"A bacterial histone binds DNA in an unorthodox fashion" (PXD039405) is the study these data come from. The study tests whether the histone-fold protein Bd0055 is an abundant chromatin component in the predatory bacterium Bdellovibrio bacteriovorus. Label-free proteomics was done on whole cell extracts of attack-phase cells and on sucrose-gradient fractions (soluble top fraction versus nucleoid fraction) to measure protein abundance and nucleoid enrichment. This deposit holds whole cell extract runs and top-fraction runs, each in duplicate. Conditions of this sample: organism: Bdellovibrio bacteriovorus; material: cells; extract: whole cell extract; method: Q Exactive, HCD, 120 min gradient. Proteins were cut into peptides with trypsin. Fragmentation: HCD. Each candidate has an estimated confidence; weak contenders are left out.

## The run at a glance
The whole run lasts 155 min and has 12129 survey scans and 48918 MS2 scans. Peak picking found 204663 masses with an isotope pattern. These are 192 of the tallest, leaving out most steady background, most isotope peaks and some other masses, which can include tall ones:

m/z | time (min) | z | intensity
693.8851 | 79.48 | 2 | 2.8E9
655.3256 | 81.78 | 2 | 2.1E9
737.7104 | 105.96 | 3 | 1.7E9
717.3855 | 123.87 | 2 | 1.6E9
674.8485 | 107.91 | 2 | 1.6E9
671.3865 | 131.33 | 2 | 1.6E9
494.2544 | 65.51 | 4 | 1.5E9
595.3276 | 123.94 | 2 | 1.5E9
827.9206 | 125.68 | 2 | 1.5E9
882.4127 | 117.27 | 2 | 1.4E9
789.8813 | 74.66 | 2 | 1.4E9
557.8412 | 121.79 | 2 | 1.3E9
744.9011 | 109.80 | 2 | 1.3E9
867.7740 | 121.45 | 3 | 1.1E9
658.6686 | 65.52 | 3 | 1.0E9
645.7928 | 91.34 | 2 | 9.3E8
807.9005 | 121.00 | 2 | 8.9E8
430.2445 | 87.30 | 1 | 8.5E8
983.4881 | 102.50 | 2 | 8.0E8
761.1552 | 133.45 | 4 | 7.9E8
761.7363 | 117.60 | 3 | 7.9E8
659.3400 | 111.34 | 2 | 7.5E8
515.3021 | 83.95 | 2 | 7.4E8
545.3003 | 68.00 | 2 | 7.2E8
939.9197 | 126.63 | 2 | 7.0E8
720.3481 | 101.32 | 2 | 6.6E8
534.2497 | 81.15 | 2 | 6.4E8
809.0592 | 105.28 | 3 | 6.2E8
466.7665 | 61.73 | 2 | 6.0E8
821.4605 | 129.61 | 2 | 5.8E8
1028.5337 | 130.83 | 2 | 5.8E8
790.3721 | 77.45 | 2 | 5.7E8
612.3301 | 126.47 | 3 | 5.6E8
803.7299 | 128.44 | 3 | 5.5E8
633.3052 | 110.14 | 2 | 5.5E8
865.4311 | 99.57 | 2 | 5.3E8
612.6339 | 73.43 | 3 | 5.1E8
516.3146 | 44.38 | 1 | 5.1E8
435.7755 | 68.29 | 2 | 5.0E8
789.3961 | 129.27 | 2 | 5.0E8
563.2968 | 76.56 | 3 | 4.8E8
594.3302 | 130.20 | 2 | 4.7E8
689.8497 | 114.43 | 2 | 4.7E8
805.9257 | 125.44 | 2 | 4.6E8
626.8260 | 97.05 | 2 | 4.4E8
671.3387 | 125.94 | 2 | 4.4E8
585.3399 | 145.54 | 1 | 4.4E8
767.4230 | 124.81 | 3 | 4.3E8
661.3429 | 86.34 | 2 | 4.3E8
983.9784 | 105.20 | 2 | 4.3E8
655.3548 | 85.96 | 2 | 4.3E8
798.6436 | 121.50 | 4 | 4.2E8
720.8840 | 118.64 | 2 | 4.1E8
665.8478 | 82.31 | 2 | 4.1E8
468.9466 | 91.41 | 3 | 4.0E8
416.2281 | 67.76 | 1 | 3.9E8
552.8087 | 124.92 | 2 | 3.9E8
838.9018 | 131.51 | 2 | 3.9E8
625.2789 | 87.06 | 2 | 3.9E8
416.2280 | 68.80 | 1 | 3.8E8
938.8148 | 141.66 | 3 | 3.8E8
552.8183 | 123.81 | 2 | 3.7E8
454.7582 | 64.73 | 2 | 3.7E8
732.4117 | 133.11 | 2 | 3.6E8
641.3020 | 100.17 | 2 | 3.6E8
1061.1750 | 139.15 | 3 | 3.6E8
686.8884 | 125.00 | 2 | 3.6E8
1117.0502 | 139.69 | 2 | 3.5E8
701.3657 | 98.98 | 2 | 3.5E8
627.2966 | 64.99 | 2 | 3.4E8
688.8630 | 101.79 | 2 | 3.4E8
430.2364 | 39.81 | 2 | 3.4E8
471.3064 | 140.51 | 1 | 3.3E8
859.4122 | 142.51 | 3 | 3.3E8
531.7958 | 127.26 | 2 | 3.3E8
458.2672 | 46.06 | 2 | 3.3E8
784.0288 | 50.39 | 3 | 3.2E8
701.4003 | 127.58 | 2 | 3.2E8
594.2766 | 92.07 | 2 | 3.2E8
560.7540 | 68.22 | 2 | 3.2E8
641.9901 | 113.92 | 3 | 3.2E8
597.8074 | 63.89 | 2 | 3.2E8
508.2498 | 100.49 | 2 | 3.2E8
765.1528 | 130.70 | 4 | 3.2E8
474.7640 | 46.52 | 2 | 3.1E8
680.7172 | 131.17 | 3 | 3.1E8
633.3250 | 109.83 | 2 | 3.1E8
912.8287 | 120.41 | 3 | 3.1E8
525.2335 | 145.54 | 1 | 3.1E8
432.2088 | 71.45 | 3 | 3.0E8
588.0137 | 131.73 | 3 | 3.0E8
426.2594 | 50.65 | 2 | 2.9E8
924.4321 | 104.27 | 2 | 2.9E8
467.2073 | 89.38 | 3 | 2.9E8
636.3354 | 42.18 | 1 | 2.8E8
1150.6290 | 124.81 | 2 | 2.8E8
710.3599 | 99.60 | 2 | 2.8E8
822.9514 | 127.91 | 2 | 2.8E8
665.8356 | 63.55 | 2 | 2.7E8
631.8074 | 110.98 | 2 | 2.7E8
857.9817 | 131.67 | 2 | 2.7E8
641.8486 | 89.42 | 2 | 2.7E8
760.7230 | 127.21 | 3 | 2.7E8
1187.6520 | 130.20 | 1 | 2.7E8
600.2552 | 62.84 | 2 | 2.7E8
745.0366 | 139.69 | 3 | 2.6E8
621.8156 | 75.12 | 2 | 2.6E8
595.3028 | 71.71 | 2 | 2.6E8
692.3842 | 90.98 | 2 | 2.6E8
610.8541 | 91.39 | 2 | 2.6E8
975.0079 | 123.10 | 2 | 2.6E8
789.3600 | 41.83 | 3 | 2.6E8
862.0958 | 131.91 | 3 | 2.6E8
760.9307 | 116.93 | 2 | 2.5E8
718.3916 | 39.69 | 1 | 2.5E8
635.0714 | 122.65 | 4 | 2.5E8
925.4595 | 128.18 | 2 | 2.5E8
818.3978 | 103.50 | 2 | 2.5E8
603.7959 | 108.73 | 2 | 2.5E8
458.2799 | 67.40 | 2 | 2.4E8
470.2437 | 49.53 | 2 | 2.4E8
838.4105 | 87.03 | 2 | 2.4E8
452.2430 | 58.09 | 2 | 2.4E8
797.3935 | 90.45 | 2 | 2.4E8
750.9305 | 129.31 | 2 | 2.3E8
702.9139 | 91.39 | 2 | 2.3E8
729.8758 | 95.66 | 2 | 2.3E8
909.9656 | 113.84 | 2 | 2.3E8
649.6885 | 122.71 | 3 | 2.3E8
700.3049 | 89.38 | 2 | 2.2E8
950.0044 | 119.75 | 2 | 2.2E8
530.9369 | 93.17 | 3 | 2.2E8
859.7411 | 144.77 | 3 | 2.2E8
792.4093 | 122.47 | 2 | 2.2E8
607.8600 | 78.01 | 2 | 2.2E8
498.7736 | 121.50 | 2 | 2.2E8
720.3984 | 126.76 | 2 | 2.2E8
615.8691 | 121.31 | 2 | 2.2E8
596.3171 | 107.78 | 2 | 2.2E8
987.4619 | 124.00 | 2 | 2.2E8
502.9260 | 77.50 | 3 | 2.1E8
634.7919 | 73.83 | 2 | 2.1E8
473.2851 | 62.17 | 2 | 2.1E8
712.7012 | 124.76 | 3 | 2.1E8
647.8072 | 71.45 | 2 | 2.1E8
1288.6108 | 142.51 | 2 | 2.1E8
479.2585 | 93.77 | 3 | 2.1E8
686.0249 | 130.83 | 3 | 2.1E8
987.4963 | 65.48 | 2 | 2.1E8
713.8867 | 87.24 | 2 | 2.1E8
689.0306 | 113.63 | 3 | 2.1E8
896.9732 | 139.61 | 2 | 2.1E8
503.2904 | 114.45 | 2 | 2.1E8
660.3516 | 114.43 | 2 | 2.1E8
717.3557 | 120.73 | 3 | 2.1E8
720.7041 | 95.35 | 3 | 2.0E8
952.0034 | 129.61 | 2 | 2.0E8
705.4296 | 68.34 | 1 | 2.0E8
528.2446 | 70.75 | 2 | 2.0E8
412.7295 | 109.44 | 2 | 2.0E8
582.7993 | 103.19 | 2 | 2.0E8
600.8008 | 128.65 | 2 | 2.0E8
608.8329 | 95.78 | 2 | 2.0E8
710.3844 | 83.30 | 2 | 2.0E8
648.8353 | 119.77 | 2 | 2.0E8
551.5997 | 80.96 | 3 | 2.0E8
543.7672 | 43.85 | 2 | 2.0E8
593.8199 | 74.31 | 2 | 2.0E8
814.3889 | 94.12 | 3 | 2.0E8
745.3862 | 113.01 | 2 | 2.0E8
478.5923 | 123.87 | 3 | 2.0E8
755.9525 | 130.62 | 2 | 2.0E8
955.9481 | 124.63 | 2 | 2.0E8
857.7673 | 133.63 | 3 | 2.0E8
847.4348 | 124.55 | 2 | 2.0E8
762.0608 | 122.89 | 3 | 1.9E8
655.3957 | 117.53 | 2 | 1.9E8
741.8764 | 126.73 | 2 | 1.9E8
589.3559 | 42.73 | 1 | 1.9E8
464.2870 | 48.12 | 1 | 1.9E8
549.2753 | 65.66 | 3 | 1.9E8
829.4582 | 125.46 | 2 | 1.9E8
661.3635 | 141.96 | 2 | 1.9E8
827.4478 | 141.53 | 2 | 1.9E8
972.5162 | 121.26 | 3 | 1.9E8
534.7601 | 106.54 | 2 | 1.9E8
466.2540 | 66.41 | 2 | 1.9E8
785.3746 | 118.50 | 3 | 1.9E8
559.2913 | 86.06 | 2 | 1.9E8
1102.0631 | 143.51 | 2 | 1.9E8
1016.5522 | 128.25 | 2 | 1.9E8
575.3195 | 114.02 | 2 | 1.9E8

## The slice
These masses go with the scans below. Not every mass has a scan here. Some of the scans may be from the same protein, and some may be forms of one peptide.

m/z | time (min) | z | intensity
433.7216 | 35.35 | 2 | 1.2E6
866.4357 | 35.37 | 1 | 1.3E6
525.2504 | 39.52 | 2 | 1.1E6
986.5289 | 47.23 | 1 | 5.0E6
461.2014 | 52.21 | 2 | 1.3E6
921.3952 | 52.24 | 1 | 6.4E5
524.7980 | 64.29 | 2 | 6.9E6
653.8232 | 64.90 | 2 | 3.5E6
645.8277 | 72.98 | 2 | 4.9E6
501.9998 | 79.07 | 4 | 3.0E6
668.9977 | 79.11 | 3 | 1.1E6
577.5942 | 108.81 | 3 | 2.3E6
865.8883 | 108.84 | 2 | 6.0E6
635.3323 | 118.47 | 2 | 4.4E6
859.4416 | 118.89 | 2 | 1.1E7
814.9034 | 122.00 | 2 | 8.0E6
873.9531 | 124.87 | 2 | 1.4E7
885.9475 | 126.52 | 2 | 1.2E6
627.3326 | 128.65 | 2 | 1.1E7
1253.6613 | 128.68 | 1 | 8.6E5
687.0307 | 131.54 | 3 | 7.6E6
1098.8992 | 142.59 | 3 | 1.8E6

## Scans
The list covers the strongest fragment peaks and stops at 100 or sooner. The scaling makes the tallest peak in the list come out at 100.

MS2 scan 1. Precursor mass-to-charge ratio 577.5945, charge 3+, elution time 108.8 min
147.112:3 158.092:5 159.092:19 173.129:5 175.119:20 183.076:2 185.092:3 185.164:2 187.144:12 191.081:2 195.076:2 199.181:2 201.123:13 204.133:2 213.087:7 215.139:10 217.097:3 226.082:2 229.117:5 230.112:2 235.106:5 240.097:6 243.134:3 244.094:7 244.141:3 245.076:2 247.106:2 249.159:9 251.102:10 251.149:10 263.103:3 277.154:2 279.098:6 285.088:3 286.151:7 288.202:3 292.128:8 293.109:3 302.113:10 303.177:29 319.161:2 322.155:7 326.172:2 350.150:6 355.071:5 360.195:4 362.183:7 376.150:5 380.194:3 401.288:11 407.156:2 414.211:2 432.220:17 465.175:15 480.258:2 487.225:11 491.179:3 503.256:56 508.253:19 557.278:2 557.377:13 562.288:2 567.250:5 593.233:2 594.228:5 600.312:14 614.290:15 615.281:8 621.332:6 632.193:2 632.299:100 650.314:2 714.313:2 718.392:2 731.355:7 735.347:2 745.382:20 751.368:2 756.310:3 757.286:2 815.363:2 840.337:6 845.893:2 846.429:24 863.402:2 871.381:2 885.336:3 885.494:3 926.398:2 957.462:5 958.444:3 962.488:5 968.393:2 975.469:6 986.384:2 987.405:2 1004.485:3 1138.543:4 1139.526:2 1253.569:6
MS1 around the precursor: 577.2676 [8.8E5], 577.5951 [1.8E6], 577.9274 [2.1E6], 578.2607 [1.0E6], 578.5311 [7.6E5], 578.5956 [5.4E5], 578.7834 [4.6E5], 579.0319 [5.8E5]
Rank 1: GAYWDYETIEAEQR 0.99
From: L-glutamate gamma-semialdehyde dehydrogenase (putA, Q6MNK1)
Assignments:
- y5+, 632.299
- y4+, 503.256
- y2+, 303.177
- y7+, 846.429
- y1+, 175.119
- y6+, 745.382
- imm W, 159.092
- y3+, 432.220
- int YWD, 465.175
- y5-H2O+, 614.290
- int TI-CO, 187.144
- int DY-CO, 251.102
- int TI, 215.139
- int WD, 302.113
- b3+, 292.128
- y2-NH3+, 286.151
- int YW-CO, 322.155
- int DY, 279.098
- y8+, 975.469
- int YW, 350.150
- y10+, 1253.569
- y8-H2O+, 957.462
- int AY, 235.106
- y1-NH3+, 158.092
- y9+, 1138.543
- int IE, 243.134
- b7+, 885.336
- y8-NH3+, 958.444
- b5+, 593.233
- b8+, 986.384
- y3-H2O+, 414.211
Likely also present: HLEQLPDLAHNVETFTM(+15.99)DGK [z=4] - y1+ 147.112, y2+ 204.133, b2+ 251.149, y3+ 319.161, b3+ 380.194, b4+ 508.253, b5+ 621.332, y6+ 714.313, b6+ 718.392, y7+ 815.363

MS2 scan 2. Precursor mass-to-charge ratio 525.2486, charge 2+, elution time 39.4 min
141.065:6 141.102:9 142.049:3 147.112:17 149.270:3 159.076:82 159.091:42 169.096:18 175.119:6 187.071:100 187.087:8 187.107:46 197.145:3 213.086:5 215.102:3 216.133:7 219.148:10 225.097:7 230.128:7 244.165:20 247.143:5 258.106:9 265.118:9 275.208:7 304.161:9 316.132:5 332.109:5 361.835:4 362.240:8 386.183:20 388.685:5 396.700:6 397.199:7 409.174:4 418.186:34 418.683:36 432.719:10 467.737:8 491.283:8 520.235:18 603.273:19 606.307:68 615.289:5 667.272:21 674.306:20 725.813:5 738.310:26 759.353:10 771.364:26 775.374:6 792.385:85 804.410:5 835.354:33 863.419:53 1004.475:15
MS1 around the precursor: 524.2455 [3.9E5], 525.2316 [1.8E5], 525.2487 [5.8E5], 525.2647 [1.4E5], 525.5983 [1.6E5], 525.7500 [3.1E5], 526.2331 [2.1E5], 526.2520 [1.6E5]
Rank 1: DAAWDESKK 0.99
From: L-glutamate gamma-semialdehyde dehydrogenase (putA, Q6MNK1)
Assignments:
- b2+, 187.071
- y6+, 792.385
- a2+, 159.076
- y5+, 606.307
- y7+, 863.419
- imm W, 159.091
- y1+, 147.112
- b3+, 258.106
- y4+, 491.283
- y3+, 362.240
- y8++, 467.737
- y2+, 275.208
- int SK, 216.133
- y6++, 396.700
- y6-NH3+, 775.374
- int DES, 332.109

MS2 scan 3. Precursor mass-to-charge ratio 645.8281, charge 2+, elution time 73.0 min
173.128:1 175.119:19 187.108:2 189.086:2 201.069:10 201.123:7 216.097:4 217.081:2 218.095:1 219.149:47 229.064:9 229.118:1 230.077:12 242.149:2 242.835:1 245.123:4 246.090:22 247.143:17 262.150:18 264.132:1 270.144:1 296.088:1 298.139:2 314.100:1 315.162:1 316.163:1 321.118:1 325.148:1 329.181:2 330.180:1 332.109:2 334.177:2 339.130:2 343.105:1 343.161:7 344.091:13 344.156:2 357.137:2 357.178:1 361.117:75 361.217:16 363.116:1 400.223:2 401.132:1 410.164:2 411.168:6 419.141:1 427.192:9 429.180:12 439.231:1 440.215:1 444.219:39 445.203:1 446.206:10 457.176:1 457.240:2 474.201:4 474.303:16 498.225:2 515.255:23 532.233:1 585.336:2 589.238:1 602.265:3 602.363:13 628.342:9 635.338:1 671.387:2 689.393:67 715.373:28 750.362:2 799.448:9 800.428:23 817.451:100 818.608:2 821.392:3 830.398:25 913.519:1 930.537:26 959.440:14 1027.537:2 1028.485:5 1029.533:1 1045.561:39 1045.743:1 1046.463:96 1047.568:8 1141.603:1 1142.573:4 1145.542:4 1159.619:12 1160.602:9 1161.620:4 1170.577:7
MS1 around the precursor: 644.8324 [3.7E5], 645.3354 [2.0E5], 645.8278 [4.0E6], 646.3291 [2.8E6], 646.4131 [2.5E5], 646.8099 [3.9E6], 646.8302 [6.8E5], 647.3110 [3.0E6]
Rank 1: MNDIQSQIVSR 0.99
From: L-glutamate gamma-semialdehyde dehydrogenase (putA, Q6MNK1)
Assignments:
- y7+, 817.451
- b3+, 361.117
- y6+, 689.393
- y9+, 1045.561
- y8+, 930.537
- y7-NH3+, 800.428
- b2+, 246.090
- y1+, 175.119
- y2+, 262.150
- y3+, 361.217
- y4+, 474.303
- b3-NH3+, 344.091
- y5+, 602.363
- int ND, 230.077
- a4+, 446.206
- b2-NH3+, 229.064
- int DI-CO, 201.123
- int NDI, 343.161
- y10-NH3+, 1142.573
- b4+, 474.201
- int QS, 216.097
- y2-NH3+, 245.123
- int IQS, 329.181
- int IQ, 242.149
- y5-NH3+, 585.336
- int QSQ, 344.156
- int VS, 187.108
- y6-H2O+, 671.387
- int IQSQ, 457.240
- y7-H2O++, 400.223
- int DIQ, 357.178
- int DI, 229.118
- b4-NH3+, 457.176
- y10-H2O+, 1141.603
- a2+, 218.095
- b3-H2O+, 343.105
Likely also present: FVSEDSLAPGDR [z=2] - b2+ 247.143, b3+ 334.177, y4+ 444.219, y5+ 515.255, y6+ 628.342, y7+ 715.373, y8+ 830.398, y9+ 959.440, y11+ 1145.542

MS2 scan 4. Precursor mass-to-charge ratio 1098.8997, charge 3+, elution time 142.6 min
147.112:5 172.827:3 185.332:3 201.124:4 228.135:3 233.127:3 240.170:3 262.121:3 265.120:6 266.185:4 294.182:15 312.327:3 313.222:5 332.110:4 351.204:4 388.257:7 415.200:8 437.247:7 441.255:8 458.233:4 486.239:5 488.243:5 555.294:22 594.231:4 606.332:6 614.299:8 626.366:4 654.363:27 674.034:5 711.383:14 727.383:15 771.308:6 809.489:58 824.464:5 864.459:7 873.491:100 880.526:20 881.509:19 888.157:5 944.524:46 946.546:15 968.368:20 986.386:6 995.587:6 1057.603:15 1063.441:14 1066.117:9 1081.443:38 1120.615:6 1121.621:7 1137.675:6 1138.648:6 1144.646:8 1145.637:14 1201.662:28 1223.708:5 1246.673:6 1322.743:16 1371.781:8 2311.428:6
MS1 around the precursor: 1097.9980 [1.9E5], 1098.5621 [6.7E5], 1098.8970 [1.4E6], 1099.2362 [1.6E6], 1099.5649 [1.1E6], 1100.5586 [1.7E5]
Rank 1: EYFSEDGGTLPPVFNVGLGLGSLAPGLM(+15.99)AGAIK at M+1 0.90
From: L-glutamate gamma-semialdehyde dehydrogenase (putA, Q6MNK1)
Assignments:
- y9+, 873.491
- y9-CH4SO+, 809.489
- y10+, 944.524
- b10-H2O+, 1081.443
- y13+, 1201.662
- int PPVFNV, 654.363
- int PPVFN, 555.294
- b9-H2O+, 968.368
- y10-CH4SO+, 880.526
- int PPV, 294.182
- y11+, 1057.603
- y24-H2O++, 1145.637
- int PGLM(+15.99), 415.200
- y15+, 1371.781
- y12+, 1144.646
- y9++, 437.247
- y4+, 388.257
- b9+, 986.386
- y6+, 606.332
- a2+, 265.120
- y1+, 147.112
- y3-H2O+, 313.222
- int PGLM(+15.99)A, 486.239
- int SED, 332.110
- int SL, 201.124
- int GLG, 228.135
- int FN, 262.121

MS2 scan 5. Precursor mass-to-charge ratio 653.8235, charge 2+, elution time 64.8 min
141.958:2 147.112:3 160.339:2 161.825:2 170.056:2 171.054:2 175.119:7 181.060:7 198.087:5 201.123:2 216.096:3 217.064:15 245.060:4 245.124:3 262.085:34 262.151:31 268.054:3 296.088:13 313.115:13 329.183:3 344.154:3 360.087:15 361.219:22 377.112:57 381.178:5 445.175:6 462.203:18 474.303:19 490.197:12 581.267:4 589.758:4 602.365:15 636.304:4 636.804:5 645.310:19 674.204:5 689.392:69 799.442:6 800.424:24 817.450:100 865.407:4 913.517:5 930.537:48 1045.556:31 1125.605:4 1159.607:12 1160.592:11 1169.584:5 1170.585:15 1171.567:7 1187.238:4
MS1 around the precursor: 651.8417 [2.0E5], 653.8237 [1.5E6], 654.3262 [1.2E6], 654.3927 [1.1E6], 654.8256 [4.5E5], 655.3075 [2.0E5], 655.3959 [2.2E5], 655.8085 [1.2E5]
Compared with scan 3, the neutral mass is about 15.99 Da heavier. Recurring here: scan 3's y2+, y3+, y4+, y5+, y6+, y7+, y8+ and y9+. Moved by the same mass: that scan's b2+ to 262.085, b3+ to 377.112, b4+ to 490.197.
Rank 1: M(+15.99)NDIQSQIVSR 0.99
From: L-glutamate gamma-semialdehyde dehydrogenase (putA, Q6MNK1)
Assignments:
- y7+, 817.450
- y6+, 689.392
- b3+, 377.112
- y8+, 930.537
- b2+, 262.085
- y2+, 262.151
- y9+, 1045.556
- y7-NH3+, 800.424
- y3+, 361.219
- y4+, 474.303
- parent-NH3++, 645.310
- a4+, 462.203
- y5+, 602.365
- b3-NH3+, 360.087
- b3-CH4SO+, 313.115
- y10+, 1159.607
- b4+, 490.197
- y1+, 175.119
- y7-H2O+, 799.442
- b2-CH4SO+, 198.087
- y8-NH3+, 913.517
- b2-NH3+, 245.060
- int IQS, 329.183
- y2-NH3+, 245.124
- int QSQ, 344.154
- int QS, 216.096

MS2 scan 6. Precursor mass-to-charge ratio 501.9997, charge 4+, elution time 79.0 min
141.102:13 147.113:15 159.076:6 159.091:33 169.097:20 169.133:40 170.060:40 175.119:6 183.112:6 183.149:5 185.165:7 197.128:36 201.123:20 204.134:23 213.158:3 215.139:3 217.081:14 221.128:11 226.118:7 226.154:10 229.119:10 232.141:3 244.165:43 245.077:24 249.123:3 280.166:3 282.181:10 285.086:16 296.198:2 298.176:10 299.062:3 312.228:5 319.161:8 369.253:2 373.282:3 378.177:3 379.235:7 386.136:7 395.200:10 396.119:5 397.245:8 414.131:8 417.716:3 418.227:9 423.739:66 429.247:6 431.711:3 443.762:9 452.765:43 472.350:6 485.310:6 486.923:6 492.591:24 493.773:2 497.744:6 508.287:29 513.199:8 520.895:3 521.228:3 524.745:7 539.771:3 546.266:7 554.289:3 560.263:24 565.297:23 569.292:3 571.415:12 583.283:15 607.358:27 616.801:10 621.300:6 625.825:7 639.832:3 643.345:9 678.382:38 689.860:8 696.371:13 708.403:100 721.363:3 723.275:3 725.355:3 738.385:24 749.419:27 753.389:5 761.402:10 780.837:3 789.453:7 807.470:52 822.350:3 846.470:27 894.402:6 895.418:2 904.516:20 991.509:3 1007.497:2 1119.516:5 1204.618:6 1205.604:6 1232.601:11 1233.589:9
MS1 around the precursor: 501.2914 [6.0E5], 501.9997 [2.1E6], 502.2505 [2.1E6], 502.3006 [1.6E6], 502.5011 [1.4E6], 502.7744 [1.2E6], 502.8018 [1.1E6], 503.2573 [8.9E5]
Rank 1: WDEVPQIDRDHEGALPK 0.90
From: L-glutamate gamma-semialdehyde dehydrogenase (putA, Q6MNK1)
Assignments:
- y2+, 244.165
- imm W, 159.091
- y13++, 738.385
- y13+++, 492.591
- y1+, 147.113
- y2-H2O+, 226.154
- y12++, 689.860
- y11++, 625.825
- parent-NH3++++, 497.744
- y5+, 485.310
- y10++, 569.292
- b13-NH3++, 780.837
Likely also present: VPVTVIYGR [z=2] - y1+ 175.119, b2+ 197.128, y2+ 232.141, b3+ 296.198, b4+ 397.245, y4+ 508.287, y5+ 607.358, y6+ 708.403, y7+ 807.470

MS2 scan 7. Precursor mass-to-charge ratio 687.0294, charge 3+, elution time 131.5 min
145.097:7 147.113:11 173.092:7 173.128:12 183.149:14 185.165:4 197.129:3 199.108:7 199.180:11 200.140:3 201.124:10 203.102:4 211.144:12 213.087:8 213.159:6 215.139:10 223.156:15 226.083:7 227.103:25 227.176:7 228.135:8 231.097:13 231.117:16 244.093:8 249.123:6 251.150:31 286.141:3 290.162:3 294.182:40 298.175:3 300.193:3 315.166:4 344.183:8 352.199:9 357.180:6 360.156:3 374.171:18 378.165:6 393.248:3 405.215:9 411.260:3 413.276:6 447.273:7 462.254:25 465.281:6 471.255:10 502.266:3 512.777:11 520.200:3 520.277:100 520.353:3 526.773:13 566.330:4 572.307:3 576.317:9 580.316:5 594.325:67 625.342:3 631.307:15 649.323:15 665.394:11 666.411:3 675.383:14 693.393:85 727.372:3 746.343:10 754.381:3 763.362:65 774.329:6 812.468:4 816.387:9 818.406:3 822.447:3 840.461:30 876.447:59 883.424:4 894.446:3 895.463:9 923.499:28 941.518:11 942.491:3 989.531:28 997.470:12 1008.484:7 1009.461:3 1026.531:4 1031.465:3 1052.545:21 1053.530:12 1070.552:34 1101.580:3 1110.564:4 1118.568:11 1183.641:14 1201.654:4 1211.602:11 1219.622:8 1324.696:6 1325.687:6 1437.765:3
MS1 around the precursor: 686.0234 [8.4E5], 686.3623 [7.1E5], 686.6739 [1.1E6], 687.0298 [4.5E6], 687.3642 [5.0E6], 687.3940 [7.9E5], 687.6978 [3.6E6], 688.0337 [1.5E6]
Rank 1: HLTLEVFTELINEPEFK 0.99
From: L-glutamate gamma-semialdehyde dehydrogenase (putA, Q6MNK1)
Assignments:
- y4+, 520.277
- b6+, 693.393
- b5+, 594.325
- y6+, 763.362
- y7+, 876.447
- y2+, 294.182
- b9+, 1070.552
- b2+, 251.150
- b7+, 840.461
- y8+, 989.531
- b8-H2O+, 923.499
- b8-H2O++, 462.254
- int EP, 227.103
- b9-H2O+, 1052.545
- int PEF, 374.171
- y5+, 649.323
- y5-H2O+, 631.307
- a2+, 223.156
- b10+, 1183.641
- b6-H2O+, 675.383
- int TE, 231.097
- b9-H2O++, 526.773
- y9+, 1118.568
- y1+, 147.113
- int LI-CO, 199.180
- b8+, 941.518
- a6+, 665.394
- b8++, 471.255
- int LT, 215.139
- y6-NH3+, 746.343
- b5-H2O+, 576.317
- b3+, 352.199
- y3-H2O+, 405.215
- int TE-H2O, 213.087
- int IN, 228.135
- int TLE, 344.183
- y10+, 1219.622
- int NE, 244.093
- int LI, 227.176
- b4-H2O+, 447.273
- int NE-H2O, 226.083
- int EP-CO, 199.108
- int FT, 249.123
- b4+, 465.281
- int INE, 357.180
- int FTE, 378.165
- int TE-CO, 203.102
- a7+, 812.468
- a5+, 566.330
- int IN-CO, 200.140
- y4-H2O+, 502.266
- int FTE-H2O, 360.156
- int LT-H2O, 197.129
- b7-H2O+, 822.447

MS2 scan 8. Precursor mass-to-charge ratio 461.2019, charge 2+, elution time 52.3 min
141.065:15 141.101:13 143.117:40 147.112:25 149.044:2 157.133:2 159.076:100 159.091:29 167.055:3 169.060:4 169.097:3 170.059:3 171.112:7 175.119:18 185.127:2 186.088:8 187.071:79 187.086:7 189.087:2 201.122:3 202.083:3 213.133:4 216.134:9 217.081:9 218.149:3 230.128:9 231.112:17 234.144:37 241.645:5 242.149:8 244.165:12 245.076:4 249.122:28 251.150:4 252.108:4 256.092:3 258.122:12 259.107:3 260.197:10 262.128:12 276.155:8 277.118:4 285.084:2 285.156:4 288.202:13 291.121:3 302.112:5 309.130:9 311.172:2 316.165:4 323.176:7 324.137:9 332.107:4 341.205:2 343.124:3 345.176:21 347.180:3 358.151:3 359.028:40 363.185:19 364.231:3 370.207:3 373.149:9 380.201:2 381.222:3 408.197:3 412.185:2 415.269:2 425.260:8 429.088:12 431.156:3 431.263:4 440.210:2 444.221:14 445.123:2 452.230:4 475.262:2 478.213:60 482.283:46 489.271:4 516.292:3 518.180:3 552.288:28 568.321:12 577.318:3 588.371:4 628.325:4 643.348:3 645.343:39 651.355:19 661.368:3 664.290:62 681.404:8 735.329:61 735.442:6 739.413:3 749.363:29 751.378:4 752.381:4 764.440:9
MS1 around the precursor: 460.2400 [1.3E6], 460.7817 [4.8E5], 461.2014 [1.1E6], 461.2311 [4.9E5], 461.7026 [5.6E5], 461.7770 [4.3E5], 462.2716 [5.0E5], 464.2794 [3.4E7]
Compared with scan 2, the neutral mass is about 128.09 Da lighter. The peaks in common include scan 2's b2+ and y1+. Moved by the same mass: that scan's y3+ to 234.144 (y2+ here), y4+ to 363.185 (y3+ here), y5+ to 478.213 (y4+ here), y6+ to 664.290 (y5+ here), y7+ to 735.329 (y6+ here).
Rank 1: DAAWDESK 0.99
From: L-glutamate gamma-semialdehyde dehydrogenase (putA, Q6MNK1)
Assignments:
- a2+, 159.076
- b2+, 187.071
- y5+, 664.290
- y6+, 735.329
- y4+, 478.213
- y2+, 234.144
- imm W, 159.091
- y1+, 147.112
- y3-H2O+, 345.176
- y3+, 363.185
- int AW, 258.122
- y5-NH3++, 324.137
- int ES, 217.081
- y2-H2O+, 216.134
- int AW-CO, 230.128
- int AWD, 373.149
- int WD, 302.112
- int DE, 245.076
- int DES, 332.107
- b2-H2O+, 169.060
- int WDE, 431.156
- int ES-CO, 189.087
Likely also present: GGSEVGQLVGNHPK [z=3] - b3+ 202.083, y2+ 244.165, y3+ 381.222, y5+ 552.288, y6+ 651.355, y7+ 764.440

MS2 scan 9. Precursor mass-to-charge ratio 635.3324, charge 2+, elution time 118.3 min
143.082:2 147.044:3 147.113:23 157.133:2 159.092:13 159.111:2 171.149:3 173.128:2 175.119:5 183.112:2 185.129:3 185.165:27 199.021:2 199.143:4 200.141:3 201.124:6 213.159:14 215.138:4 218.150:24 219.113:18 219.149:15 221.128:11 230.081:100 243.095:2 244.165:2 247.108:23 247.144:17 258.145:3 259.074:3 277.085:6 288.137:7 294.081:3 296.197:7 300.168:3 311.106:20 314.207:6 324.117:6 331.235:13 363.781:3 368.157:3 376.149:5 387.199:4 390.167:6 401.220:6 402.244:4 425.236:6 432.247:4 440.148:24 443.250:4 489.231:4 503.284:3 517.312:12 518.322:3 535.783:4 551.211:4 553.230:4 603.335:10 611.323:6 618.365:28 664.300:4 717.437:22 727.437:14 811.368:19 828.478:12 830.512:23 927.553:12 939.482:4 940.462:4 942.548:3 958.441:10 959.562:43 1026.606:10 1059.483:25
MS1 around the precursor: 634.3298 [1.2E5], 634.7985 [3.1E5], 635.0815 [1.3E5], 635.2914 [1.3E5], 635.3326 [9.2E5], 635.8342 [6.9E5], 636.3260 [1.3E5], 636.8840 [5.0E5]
Rank 1: YM(+15.99)ELVTWLAK 0.98
From: L-glutamate gamma-semialdehyde dehydrogenase (putA, Q6MNK1)
Assignments:
- y8+, 959.562
- y5+, 618.365
- y2+, 218.150
- b3+, 440.148
- y7+, 830.512
- b2-CH4SO+, 247.108
- y1+, 147.113
- y6+, 717.437
- b2+, 311.106
- imm W, 159.092
- y3+, 331.235
- y4+, 517.312
- parent-CH4SO++, 603.335
- int M(+15.99)EL, 390.167
- int TWL, 401.220
- y3-NH3+, 314.207
- y2-NH3+, 201.124
- b3-CH4SO+, 376.149
- int ELVT, 443.250
- int VTW, 387.199
- b4-CH4SO+, 489.231
- b4+, 553.230
- y2-H2O+, 200.141

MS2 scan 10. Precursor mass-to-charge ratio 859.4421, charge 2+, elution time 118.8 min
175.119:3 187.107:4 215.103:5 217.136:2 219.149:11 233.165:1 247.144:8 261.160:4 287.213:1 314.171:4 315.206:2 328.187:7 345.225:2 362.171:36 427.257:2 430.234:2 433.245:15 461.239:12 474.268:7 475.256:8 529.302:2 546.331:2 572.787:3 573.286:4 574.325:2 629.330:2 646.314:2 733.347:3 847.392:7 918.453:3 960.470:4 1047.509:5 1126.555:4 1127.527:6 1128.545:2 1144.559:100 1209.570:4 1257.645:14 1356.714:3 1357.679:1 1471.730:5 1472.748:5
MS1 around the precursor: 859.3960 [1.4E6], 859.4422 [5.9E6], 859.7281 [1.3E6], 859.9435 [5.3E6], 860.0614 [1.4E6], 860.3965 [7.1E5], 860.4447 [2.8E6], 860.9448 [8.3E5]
Rank 1: FVDVLPSINSGDEVAR 0.99
From: L-glutamate gamma-semialdehyde dehydrogenase (putA, Q6MNK1)
Assignments:
- y11+, 1144.559
- b3+, 362.171
- a4+, 433.245
- y12+, 1257.645
- b4+, 461.239
- a2+, 219.149
- b2+, 247.144
- y8+, 847.392
- int DVL, 328.187
- y4+, 474.268
- y11-NH3+, 1127.527
- int VD, 215.103
- y10+, 1047.509
- y14+, 1471.730
- int VD-CO, 187.107
- int VDV, 314.171
- y11-H2O+, 1126.555
- y11++ iso1, 573.286
- y9+, 960.470
- y7+, 733.347
- y11++, 572.787
- y1+, 175.119
- y13+, 1356.714
- b5+, 574.325
- a5+, 546.331
- int VDVL, 427.257
- y3+, 345.225
- y6+, 646.314
- y12++, 629.330

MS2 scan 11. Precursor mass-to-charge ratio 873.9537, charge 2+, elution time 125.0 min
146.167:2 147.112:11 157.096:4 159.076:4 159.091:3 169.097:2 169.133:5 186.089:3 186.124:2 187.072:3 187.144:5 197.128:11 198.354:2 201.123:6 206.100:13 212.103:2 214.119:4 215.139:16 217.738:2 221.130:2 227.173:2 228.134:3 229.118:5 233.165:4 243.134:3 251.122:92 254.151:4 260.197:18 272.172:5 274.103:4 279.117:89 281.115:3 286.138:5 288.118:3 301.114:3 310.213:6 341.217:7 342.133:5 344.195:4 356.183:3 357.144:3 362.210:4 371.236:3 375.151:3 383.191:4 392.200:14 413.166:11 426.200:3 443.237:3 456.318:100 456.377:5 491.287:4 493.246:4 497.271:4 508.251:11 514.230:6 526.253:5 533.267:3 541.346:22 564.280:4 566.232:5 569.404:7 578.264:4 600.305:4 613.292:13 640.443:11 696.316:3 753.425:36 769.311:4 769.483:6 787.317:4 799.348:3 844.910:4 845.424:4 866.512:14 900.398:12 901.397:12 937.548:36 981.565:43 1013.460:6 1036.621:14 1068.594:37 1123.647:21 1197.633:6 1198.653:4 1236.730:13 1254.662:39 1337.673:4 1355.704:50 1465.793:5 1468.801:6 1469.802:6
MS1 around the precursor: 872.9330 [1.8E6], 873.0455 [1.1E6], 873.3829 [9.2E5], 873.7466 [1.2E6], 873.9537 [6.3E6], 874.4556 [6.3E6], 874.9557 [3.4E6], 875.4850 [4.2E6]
Rank 1: MFITGESPDEALPVLK 0.99
From: L-glutamate gamma-semialdehyde dehydrogenase (putA, Q6MNK1)
Assignments:
- y4+, 456.318
- a2+, 251.122
- b2+, 279.117
- y13+, 1355.704
- y9+, 981.565
- y12+, 1254.662
- y10+, 1068.594
- y2+, 260.197
- int IT, 215.139
- b3+, 392.200
- y8-H2O+, 866.512
- y1+, 147.112
- int PV, 197.128
- int PDEA, 413.166
- y6+, 640.443
- y5+, 569.404
- y14+ iso1, 1469.802
- y11+, 1197.633
- y14+, 1468.801
- y7+, 769.483
- int LPV, 310.213
- int PDE, 342.133
- int IT-CO, 187.144
- int PV-CO, 169.133
- int PDEAL, 526.253
- int FIT, 362.210
- b4+, 493.246
- int FIT-H2O, 344.195
- int TG, 159.076
- int GES, 274.103
- y9++, 491.287
- int TGE, 288.118
- int GE, 187.072
- int TGES, 375.151

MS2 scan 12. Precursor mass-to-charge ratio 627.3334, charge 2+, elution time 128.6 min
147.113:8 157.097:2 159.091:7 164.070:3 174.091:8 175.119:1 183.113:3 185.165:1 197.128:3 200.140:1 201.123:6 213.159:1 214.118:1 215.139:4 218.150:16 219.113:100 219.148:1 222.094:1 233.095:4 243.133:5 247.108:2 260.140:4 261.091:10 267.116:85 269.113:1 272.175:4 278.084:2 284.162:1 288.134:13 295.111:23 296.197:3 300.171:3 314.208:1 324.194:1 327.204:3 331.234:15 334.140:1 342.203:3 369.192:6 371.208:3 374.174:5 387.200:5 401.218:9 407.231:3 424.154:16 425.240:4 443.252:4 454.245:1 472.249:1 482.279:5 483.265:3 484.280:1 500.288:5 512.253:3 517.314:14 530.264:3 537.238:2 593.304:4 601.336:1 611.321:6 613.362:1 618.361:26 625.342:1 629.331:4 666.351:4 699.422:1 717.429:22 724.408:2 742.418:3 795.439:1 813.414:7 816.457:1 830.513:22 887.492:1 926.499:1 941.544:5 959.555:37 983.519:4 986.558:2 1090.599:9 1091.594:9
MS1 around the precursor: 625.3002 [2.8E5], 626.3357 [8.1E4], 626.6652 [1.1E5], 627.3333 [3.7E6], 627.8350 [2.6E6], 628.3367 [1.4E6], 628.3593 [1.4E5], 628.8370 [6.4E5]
Against scan 9, this peptide measures about 16.00 Da lighter. The peaks in common include that scan's y1+, y2+, y3+, y4+, y5+, y6+, y7+ and y8+. Shifted by that mass: scan 9's b2+ to 295.111, b3+ to 424.154, b4+ to 537.238.
Rank 1: YMELVTWLAK 0.99
From: L-glutamate gamma-semialdehyde dehydrogenase (putA, Q6MNK1)
Assignments:
- a2+, 267.116
- y8+, 959.555
- y5+, 618.361
- b2+, 295.111
- y7+, 830.513
- y6+, 717.429
- b3+, 424.154
- y2+, 218.150
- y3+, 331.234
- y4+, 517.314
- int TW, 288.134
- int ME, 261.091
- int TWL, 401.218
- y9+ iso1, 1091.594
- y9+, 1090.599
- y1+, 147.113
- imm W, 159.091
- y2-NH3+, 201.123
- int VTW-H2O, 369.192
- int MEL, 374.174
- y4-NH3+, 500.288
- int EL, 243.133
- y8-H2O+, 941.544
- int VTW, 387.200
- int EL-CO, 215.139
- int ME-CO, 233.095
- int ELVT, 443.252
- int TW-CO, 260.140
- int WL-CO, 272.175
- int WL, 300.171
- int ELV, 342.203
- int WLA, 371.208
- b4+, 537.238
- y3-NH3+, 314.208
- y6-H2O+, 699.422
- y5-NH3+, 601.336
- int ELV-H2O, 324.194
- int LV, 213.159
- int LV-CO, 185.165
- y2-H2O+, 200.140

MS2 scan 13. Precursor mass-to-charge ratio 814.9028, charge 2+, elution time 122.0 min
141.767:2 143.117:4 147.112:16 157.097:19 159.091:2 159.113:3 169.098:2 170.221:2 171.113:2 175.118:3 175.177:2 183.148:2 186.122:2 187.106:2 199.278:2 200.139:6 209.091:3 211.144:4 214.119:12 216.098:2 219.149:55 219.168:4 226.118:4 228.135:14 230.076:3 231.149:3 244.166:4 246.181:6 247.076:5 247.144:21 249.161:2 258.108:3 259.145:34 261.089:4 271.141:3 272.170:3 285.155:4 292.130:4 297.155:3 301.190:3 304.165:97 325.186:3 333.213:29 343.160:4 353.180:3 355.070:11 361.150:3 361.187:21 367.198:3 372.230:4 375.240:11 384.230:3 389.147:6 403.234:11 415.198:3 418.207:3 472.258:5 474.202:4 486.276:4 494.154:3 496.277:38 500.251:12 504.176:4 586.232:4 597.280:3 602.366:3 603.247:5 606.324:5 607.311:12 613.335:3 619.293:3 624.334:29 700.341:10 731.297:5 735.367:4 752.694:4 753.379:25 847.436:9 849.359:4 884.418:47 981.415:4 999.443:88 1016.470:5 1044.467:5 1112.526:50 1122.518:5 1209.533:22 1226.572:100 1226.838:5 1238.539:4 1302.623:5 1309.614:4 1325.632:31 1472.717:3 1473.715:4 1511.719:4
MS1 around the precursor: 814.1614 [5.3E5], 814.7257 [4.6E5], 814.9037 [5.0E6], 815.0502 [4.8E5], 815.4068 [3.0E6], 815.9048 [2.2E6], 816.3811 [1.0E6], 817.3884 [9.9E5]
Rank 1: GVFVNLDMEQYSVK 0.99
From: L-glutamate gamma-semialdehyde dehydrogenase (putA, Q6MNK1)
Assignments:
- y10+, 1226.572
- b3+, 304.165
- y8+, 999.443
- int VF-CO, 219.149
- y9+, 1112.526
- y7+, 884.418
- y4+, 496.277
- y11+, 1325.632
- y5+, 624.334
- y3+, 333.213
- y6+, 753.379
- y10-NH3+, 1209.533
- int VF, 247.144
- int FVN, 361.187
- b2+, 157.097
- y1+, 147.112
- int NL, 228.135
- int VN, 214.119
- y5-NH3+, 607.311
- b5-NH3+, 500.251
- b4+, 403.234
- a4+, 375.240
- y2+, 246.181
- int MEQ, 389.147
- int NL-CO, 200.139
- y5-H2O+, 606.324
- int DM, 247.076
- int NLD, 343.160
- y6-H2O+, 735.367
- int DMEQ, 504.176
- int ME, 261.089
- int NLDM, 474.202
- y12+ iso1, 1473.715
- int QY, 292.130
- y12+, 1472.717
- b6-NH3+, 613.335
- int EQ, 258.108
- int SV-CO, 159.113
- int VN-CO, 186.122
- int SV-H2O, 169.098
- int SV, 187.106

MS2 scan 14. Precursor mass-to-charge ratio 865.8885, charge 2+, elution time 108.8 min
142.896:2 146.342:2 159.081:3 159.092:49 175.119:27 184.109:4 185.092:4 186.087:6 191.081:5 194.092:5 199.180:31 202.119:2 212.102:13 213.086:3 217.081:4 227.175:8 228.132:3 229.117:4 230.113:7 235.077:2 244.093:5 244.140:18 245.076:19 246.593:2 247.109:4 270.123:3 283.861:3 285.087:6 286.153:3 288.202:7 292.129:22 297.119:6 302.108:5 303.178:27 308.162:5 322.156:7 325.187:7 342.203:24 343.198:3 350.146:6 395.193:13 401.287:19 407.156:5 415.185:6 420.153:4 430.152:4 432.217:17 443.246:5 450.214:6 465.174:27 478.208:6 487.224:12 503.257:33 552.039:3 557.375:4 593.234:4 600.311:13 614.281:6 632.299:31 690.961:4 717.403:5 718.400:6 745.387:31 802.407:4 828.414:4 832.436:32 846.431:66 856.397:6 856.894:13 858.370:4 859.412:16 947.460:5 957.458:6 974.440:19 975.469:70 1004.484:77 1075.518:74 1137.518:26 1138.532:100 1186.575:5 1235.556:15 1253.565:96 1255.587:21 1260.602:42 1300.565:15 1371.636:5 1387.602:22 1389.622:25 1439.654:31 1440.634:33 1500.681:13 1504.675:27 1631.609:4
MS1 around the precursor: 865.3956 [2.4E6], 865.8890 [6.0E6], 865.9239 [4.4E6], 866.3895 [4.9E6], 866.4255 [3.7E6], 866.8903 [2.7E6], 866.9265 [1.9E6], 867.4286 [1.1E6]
Same neutral mass as scan 1, in a different charge state and at about the same time. The peaks in common include that scan's y3+, y4+, y5+, y6+, y7+, y8+, y9+ and y10+.
Rank 1: GAYWDYETIEAEQR 0.99
From: L-glutamate gamma-semialdehyde dehydrogenase (putA, Q6MNK1)
Assignments:
- y9+, 1138.532
- y10+, 1253.565
- y8+, 975.469
- y7+, 846.431
- imm W, 159.092
- y4+, 503.257
- y6+, 745.387
- y11+, 1439.654
- y5+, 632.299
- y1+, 175.119
- y2+, 303.178
- int YWD, 465.174
- b3+, 292.129
- y3+, 432.217
- y10-H2O+, 1235.556
- y8-H2O+, 957.458
- a4+, 450.214
- b4+, 478.208
- y7-H2O+, 828.414
- b5+, 593.234
- y2-NH3+, 286.153

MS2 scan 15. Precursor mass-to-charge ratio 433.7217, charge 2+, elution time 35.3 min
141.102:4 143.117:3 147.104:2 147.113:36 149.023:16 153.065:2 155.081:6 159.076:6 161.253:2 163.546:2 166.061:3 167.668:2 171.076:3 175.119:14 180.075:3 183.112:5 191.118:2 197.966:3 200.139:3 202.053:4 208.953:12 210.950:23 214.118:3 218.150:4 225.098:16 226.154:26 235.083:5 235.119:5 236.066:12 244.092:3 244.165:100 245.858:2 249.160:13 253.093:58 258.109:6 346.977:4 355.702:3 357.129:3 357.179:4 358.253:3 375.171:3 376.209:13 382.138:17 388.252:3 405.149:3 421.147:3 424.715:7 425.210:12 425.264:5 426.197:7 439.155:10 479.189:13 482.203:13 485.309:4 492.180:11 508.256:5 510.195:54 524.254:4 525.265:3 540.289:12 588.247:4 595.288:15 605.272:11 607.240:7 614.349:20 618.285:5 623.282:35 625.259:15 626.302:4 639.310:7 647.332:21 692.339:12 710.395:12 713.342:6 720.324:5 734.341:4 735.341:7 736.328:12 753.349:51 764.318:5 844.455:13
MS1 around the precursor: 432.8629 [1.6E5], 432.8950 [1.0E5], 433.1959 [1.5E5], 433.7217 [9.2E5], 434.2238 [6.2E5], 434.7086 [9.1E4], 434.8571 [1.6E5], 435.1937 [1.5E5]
Against scan 6, the neutral mass is about 1138.54 Da lighter. The peaks in common include that scan's y1+, y2+ and y5+.
Rank 1: DHEGALPK 0.99
From: L-glutamate gamma-semialdehyde dehydrogenase (putA, Q6MNK1)
Assignments:
- y2+, 244.165
- b2+, 253.093
- b5+, 510.195
- y1+, 147.113
- b6+, 623.282
- y2-H2O+, 226.154
- y6+, 614.349
- b3+, 382.138
- a2+, 225.098
- a6+, 595.288
- y7++, 376.209
- a5+, 482.203
- parent-NH3++, 425.210
- a7+, 692.339
- b6-H2O+, 605.272
- b5-H2O+, 492.180
- b4+, 439.155
- parent-H2O++, 424.715
- int EGA, 258.109
- b2-H2O+, 235.083
- b7+, 720.324
- y5+, 485.309
- b4-H2O+, 421.147

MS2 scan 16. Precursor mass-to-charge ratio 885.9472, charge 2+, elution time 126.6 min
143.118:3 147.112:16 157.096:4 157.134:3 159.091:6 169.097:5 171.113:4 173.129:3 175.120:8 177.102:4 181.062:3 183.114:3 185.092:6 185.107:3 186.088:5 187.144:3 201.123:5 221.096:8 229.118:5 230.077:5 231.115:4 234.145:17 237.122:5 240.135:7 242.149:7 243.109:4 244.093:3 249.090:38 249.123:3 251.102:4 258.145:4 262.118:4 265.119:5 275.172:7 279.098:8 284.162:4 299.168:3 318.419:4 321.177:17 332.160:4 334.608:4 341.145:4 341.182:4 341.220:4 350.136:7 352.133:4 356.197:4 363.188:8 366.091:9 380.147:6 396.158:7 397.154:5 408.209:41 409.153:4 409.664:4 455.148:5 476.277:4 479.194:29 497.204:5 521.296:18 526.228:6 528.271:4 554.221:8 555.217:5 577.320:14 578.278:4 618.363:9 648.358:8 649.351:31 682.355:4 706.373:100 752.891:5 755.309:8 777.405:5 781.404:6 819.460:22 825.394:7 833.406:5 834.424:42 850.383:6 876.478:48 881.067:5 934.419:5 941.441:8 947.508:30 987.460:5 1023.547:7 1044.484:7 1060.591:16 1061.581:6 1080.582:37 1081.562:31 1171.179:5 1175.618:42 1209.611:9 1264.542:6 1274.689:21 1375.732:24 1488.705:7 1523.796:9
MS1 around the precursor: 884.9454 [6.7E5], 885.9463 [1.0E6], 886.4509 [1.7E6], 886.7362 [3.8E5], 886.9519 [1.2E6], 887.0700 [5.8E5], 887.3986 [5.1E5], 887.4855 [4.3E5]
Rank 1: M(+15.99)TFTVDILGEATLSEK 0.99
From: L-glutamate gamma-semialdehyde dehydrogenase (putA, Q6MNK1)
Assignments:
- y8+, 834.424
- y11+, 1175.618
- b2+, 249.090
- y9+, 947.508
- b4-H2O+, 479.194
- y13+, 1375.732
- y12+, 1274.689
- y1+, 147.112
- y10+, 1060.591
- y5+, 577.320
- a2+, 221.096
- y3+, 363.188
- y6+, 648.358
- b3+, 396.158
- b2-CH4SO+, 185.092
- y7+, 777.405
- b4+, 497.204
- y14-H2O++, 752.891
- y4+, 476.277
- y2-H2O+, 258.145
- b3-CH4SO+, 332.160

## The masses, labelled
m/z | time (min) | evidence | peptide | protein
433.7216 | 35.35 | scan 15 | DHEGALPK | putA
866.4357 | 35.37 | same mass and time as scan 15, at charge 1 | DHEGALPK | putA
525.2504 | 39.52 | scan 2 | DAAWDESKK | putA
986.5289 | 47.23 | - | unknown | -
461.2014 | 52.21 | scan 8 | DAAWDESK | putA
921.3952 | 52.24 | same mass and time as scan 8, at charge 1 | DAAWDESK | putA
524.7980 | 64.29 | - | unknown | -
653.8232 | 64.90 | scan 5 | M(+15.99)NDIQSQIVSR | putA
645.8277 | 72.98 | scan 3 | MNDIQSQIVSR | putA
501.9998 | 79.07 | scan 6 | WDEVPQIDRDHEGALPK | putA
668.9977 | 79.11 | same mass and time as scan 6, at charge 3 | WDEVPQIDRDHEGALPK | putA
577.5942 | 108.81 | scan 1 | GAYWDYETIEAEQR | putA
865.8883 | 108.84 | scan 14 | GAYWDYETIEAEQR | putA
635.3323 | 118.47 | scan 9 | YM(+15.99)ELVTWLAK | putA
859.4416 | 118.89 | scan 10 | FVDVLPSINSGDEVAR | putA
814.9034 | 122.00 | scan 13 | GVFVNLDMEQYSVK | putA
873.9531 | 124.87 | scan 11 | MFITGESPDEALPVLK | putA
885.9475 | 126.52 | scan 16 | M(+15.99)TFTVDILGEATLSEK | putA
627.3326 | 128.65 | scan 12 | YMELVTWLAK | putA
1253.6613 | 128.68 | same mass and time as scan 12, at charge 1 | YMELVTWLAK | putA
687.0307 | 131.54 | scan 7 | HLTLEVFTELINEPEFK | putA
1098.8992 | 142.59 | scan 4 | EYFSEDGGTLPPVFNVGLGLGSLAPGLM(+15.99)AGAIK at M+1 | putA

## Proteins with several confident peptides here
- Scans 1, 2, 3, 4, 5, 6, 7, 8, 9, 10, 11, 12, 13, 14, 15 and 16: 13 peptides of L-glutamate gamma-semialdehyde dehydrogenase (putA, Q6MNK1). These scans cover residues 1-11, 54-69, 73-105, 114-129, 136-151, 160-169, 174-190, 206-214, 231-261 and 302-315 of its 982 residues.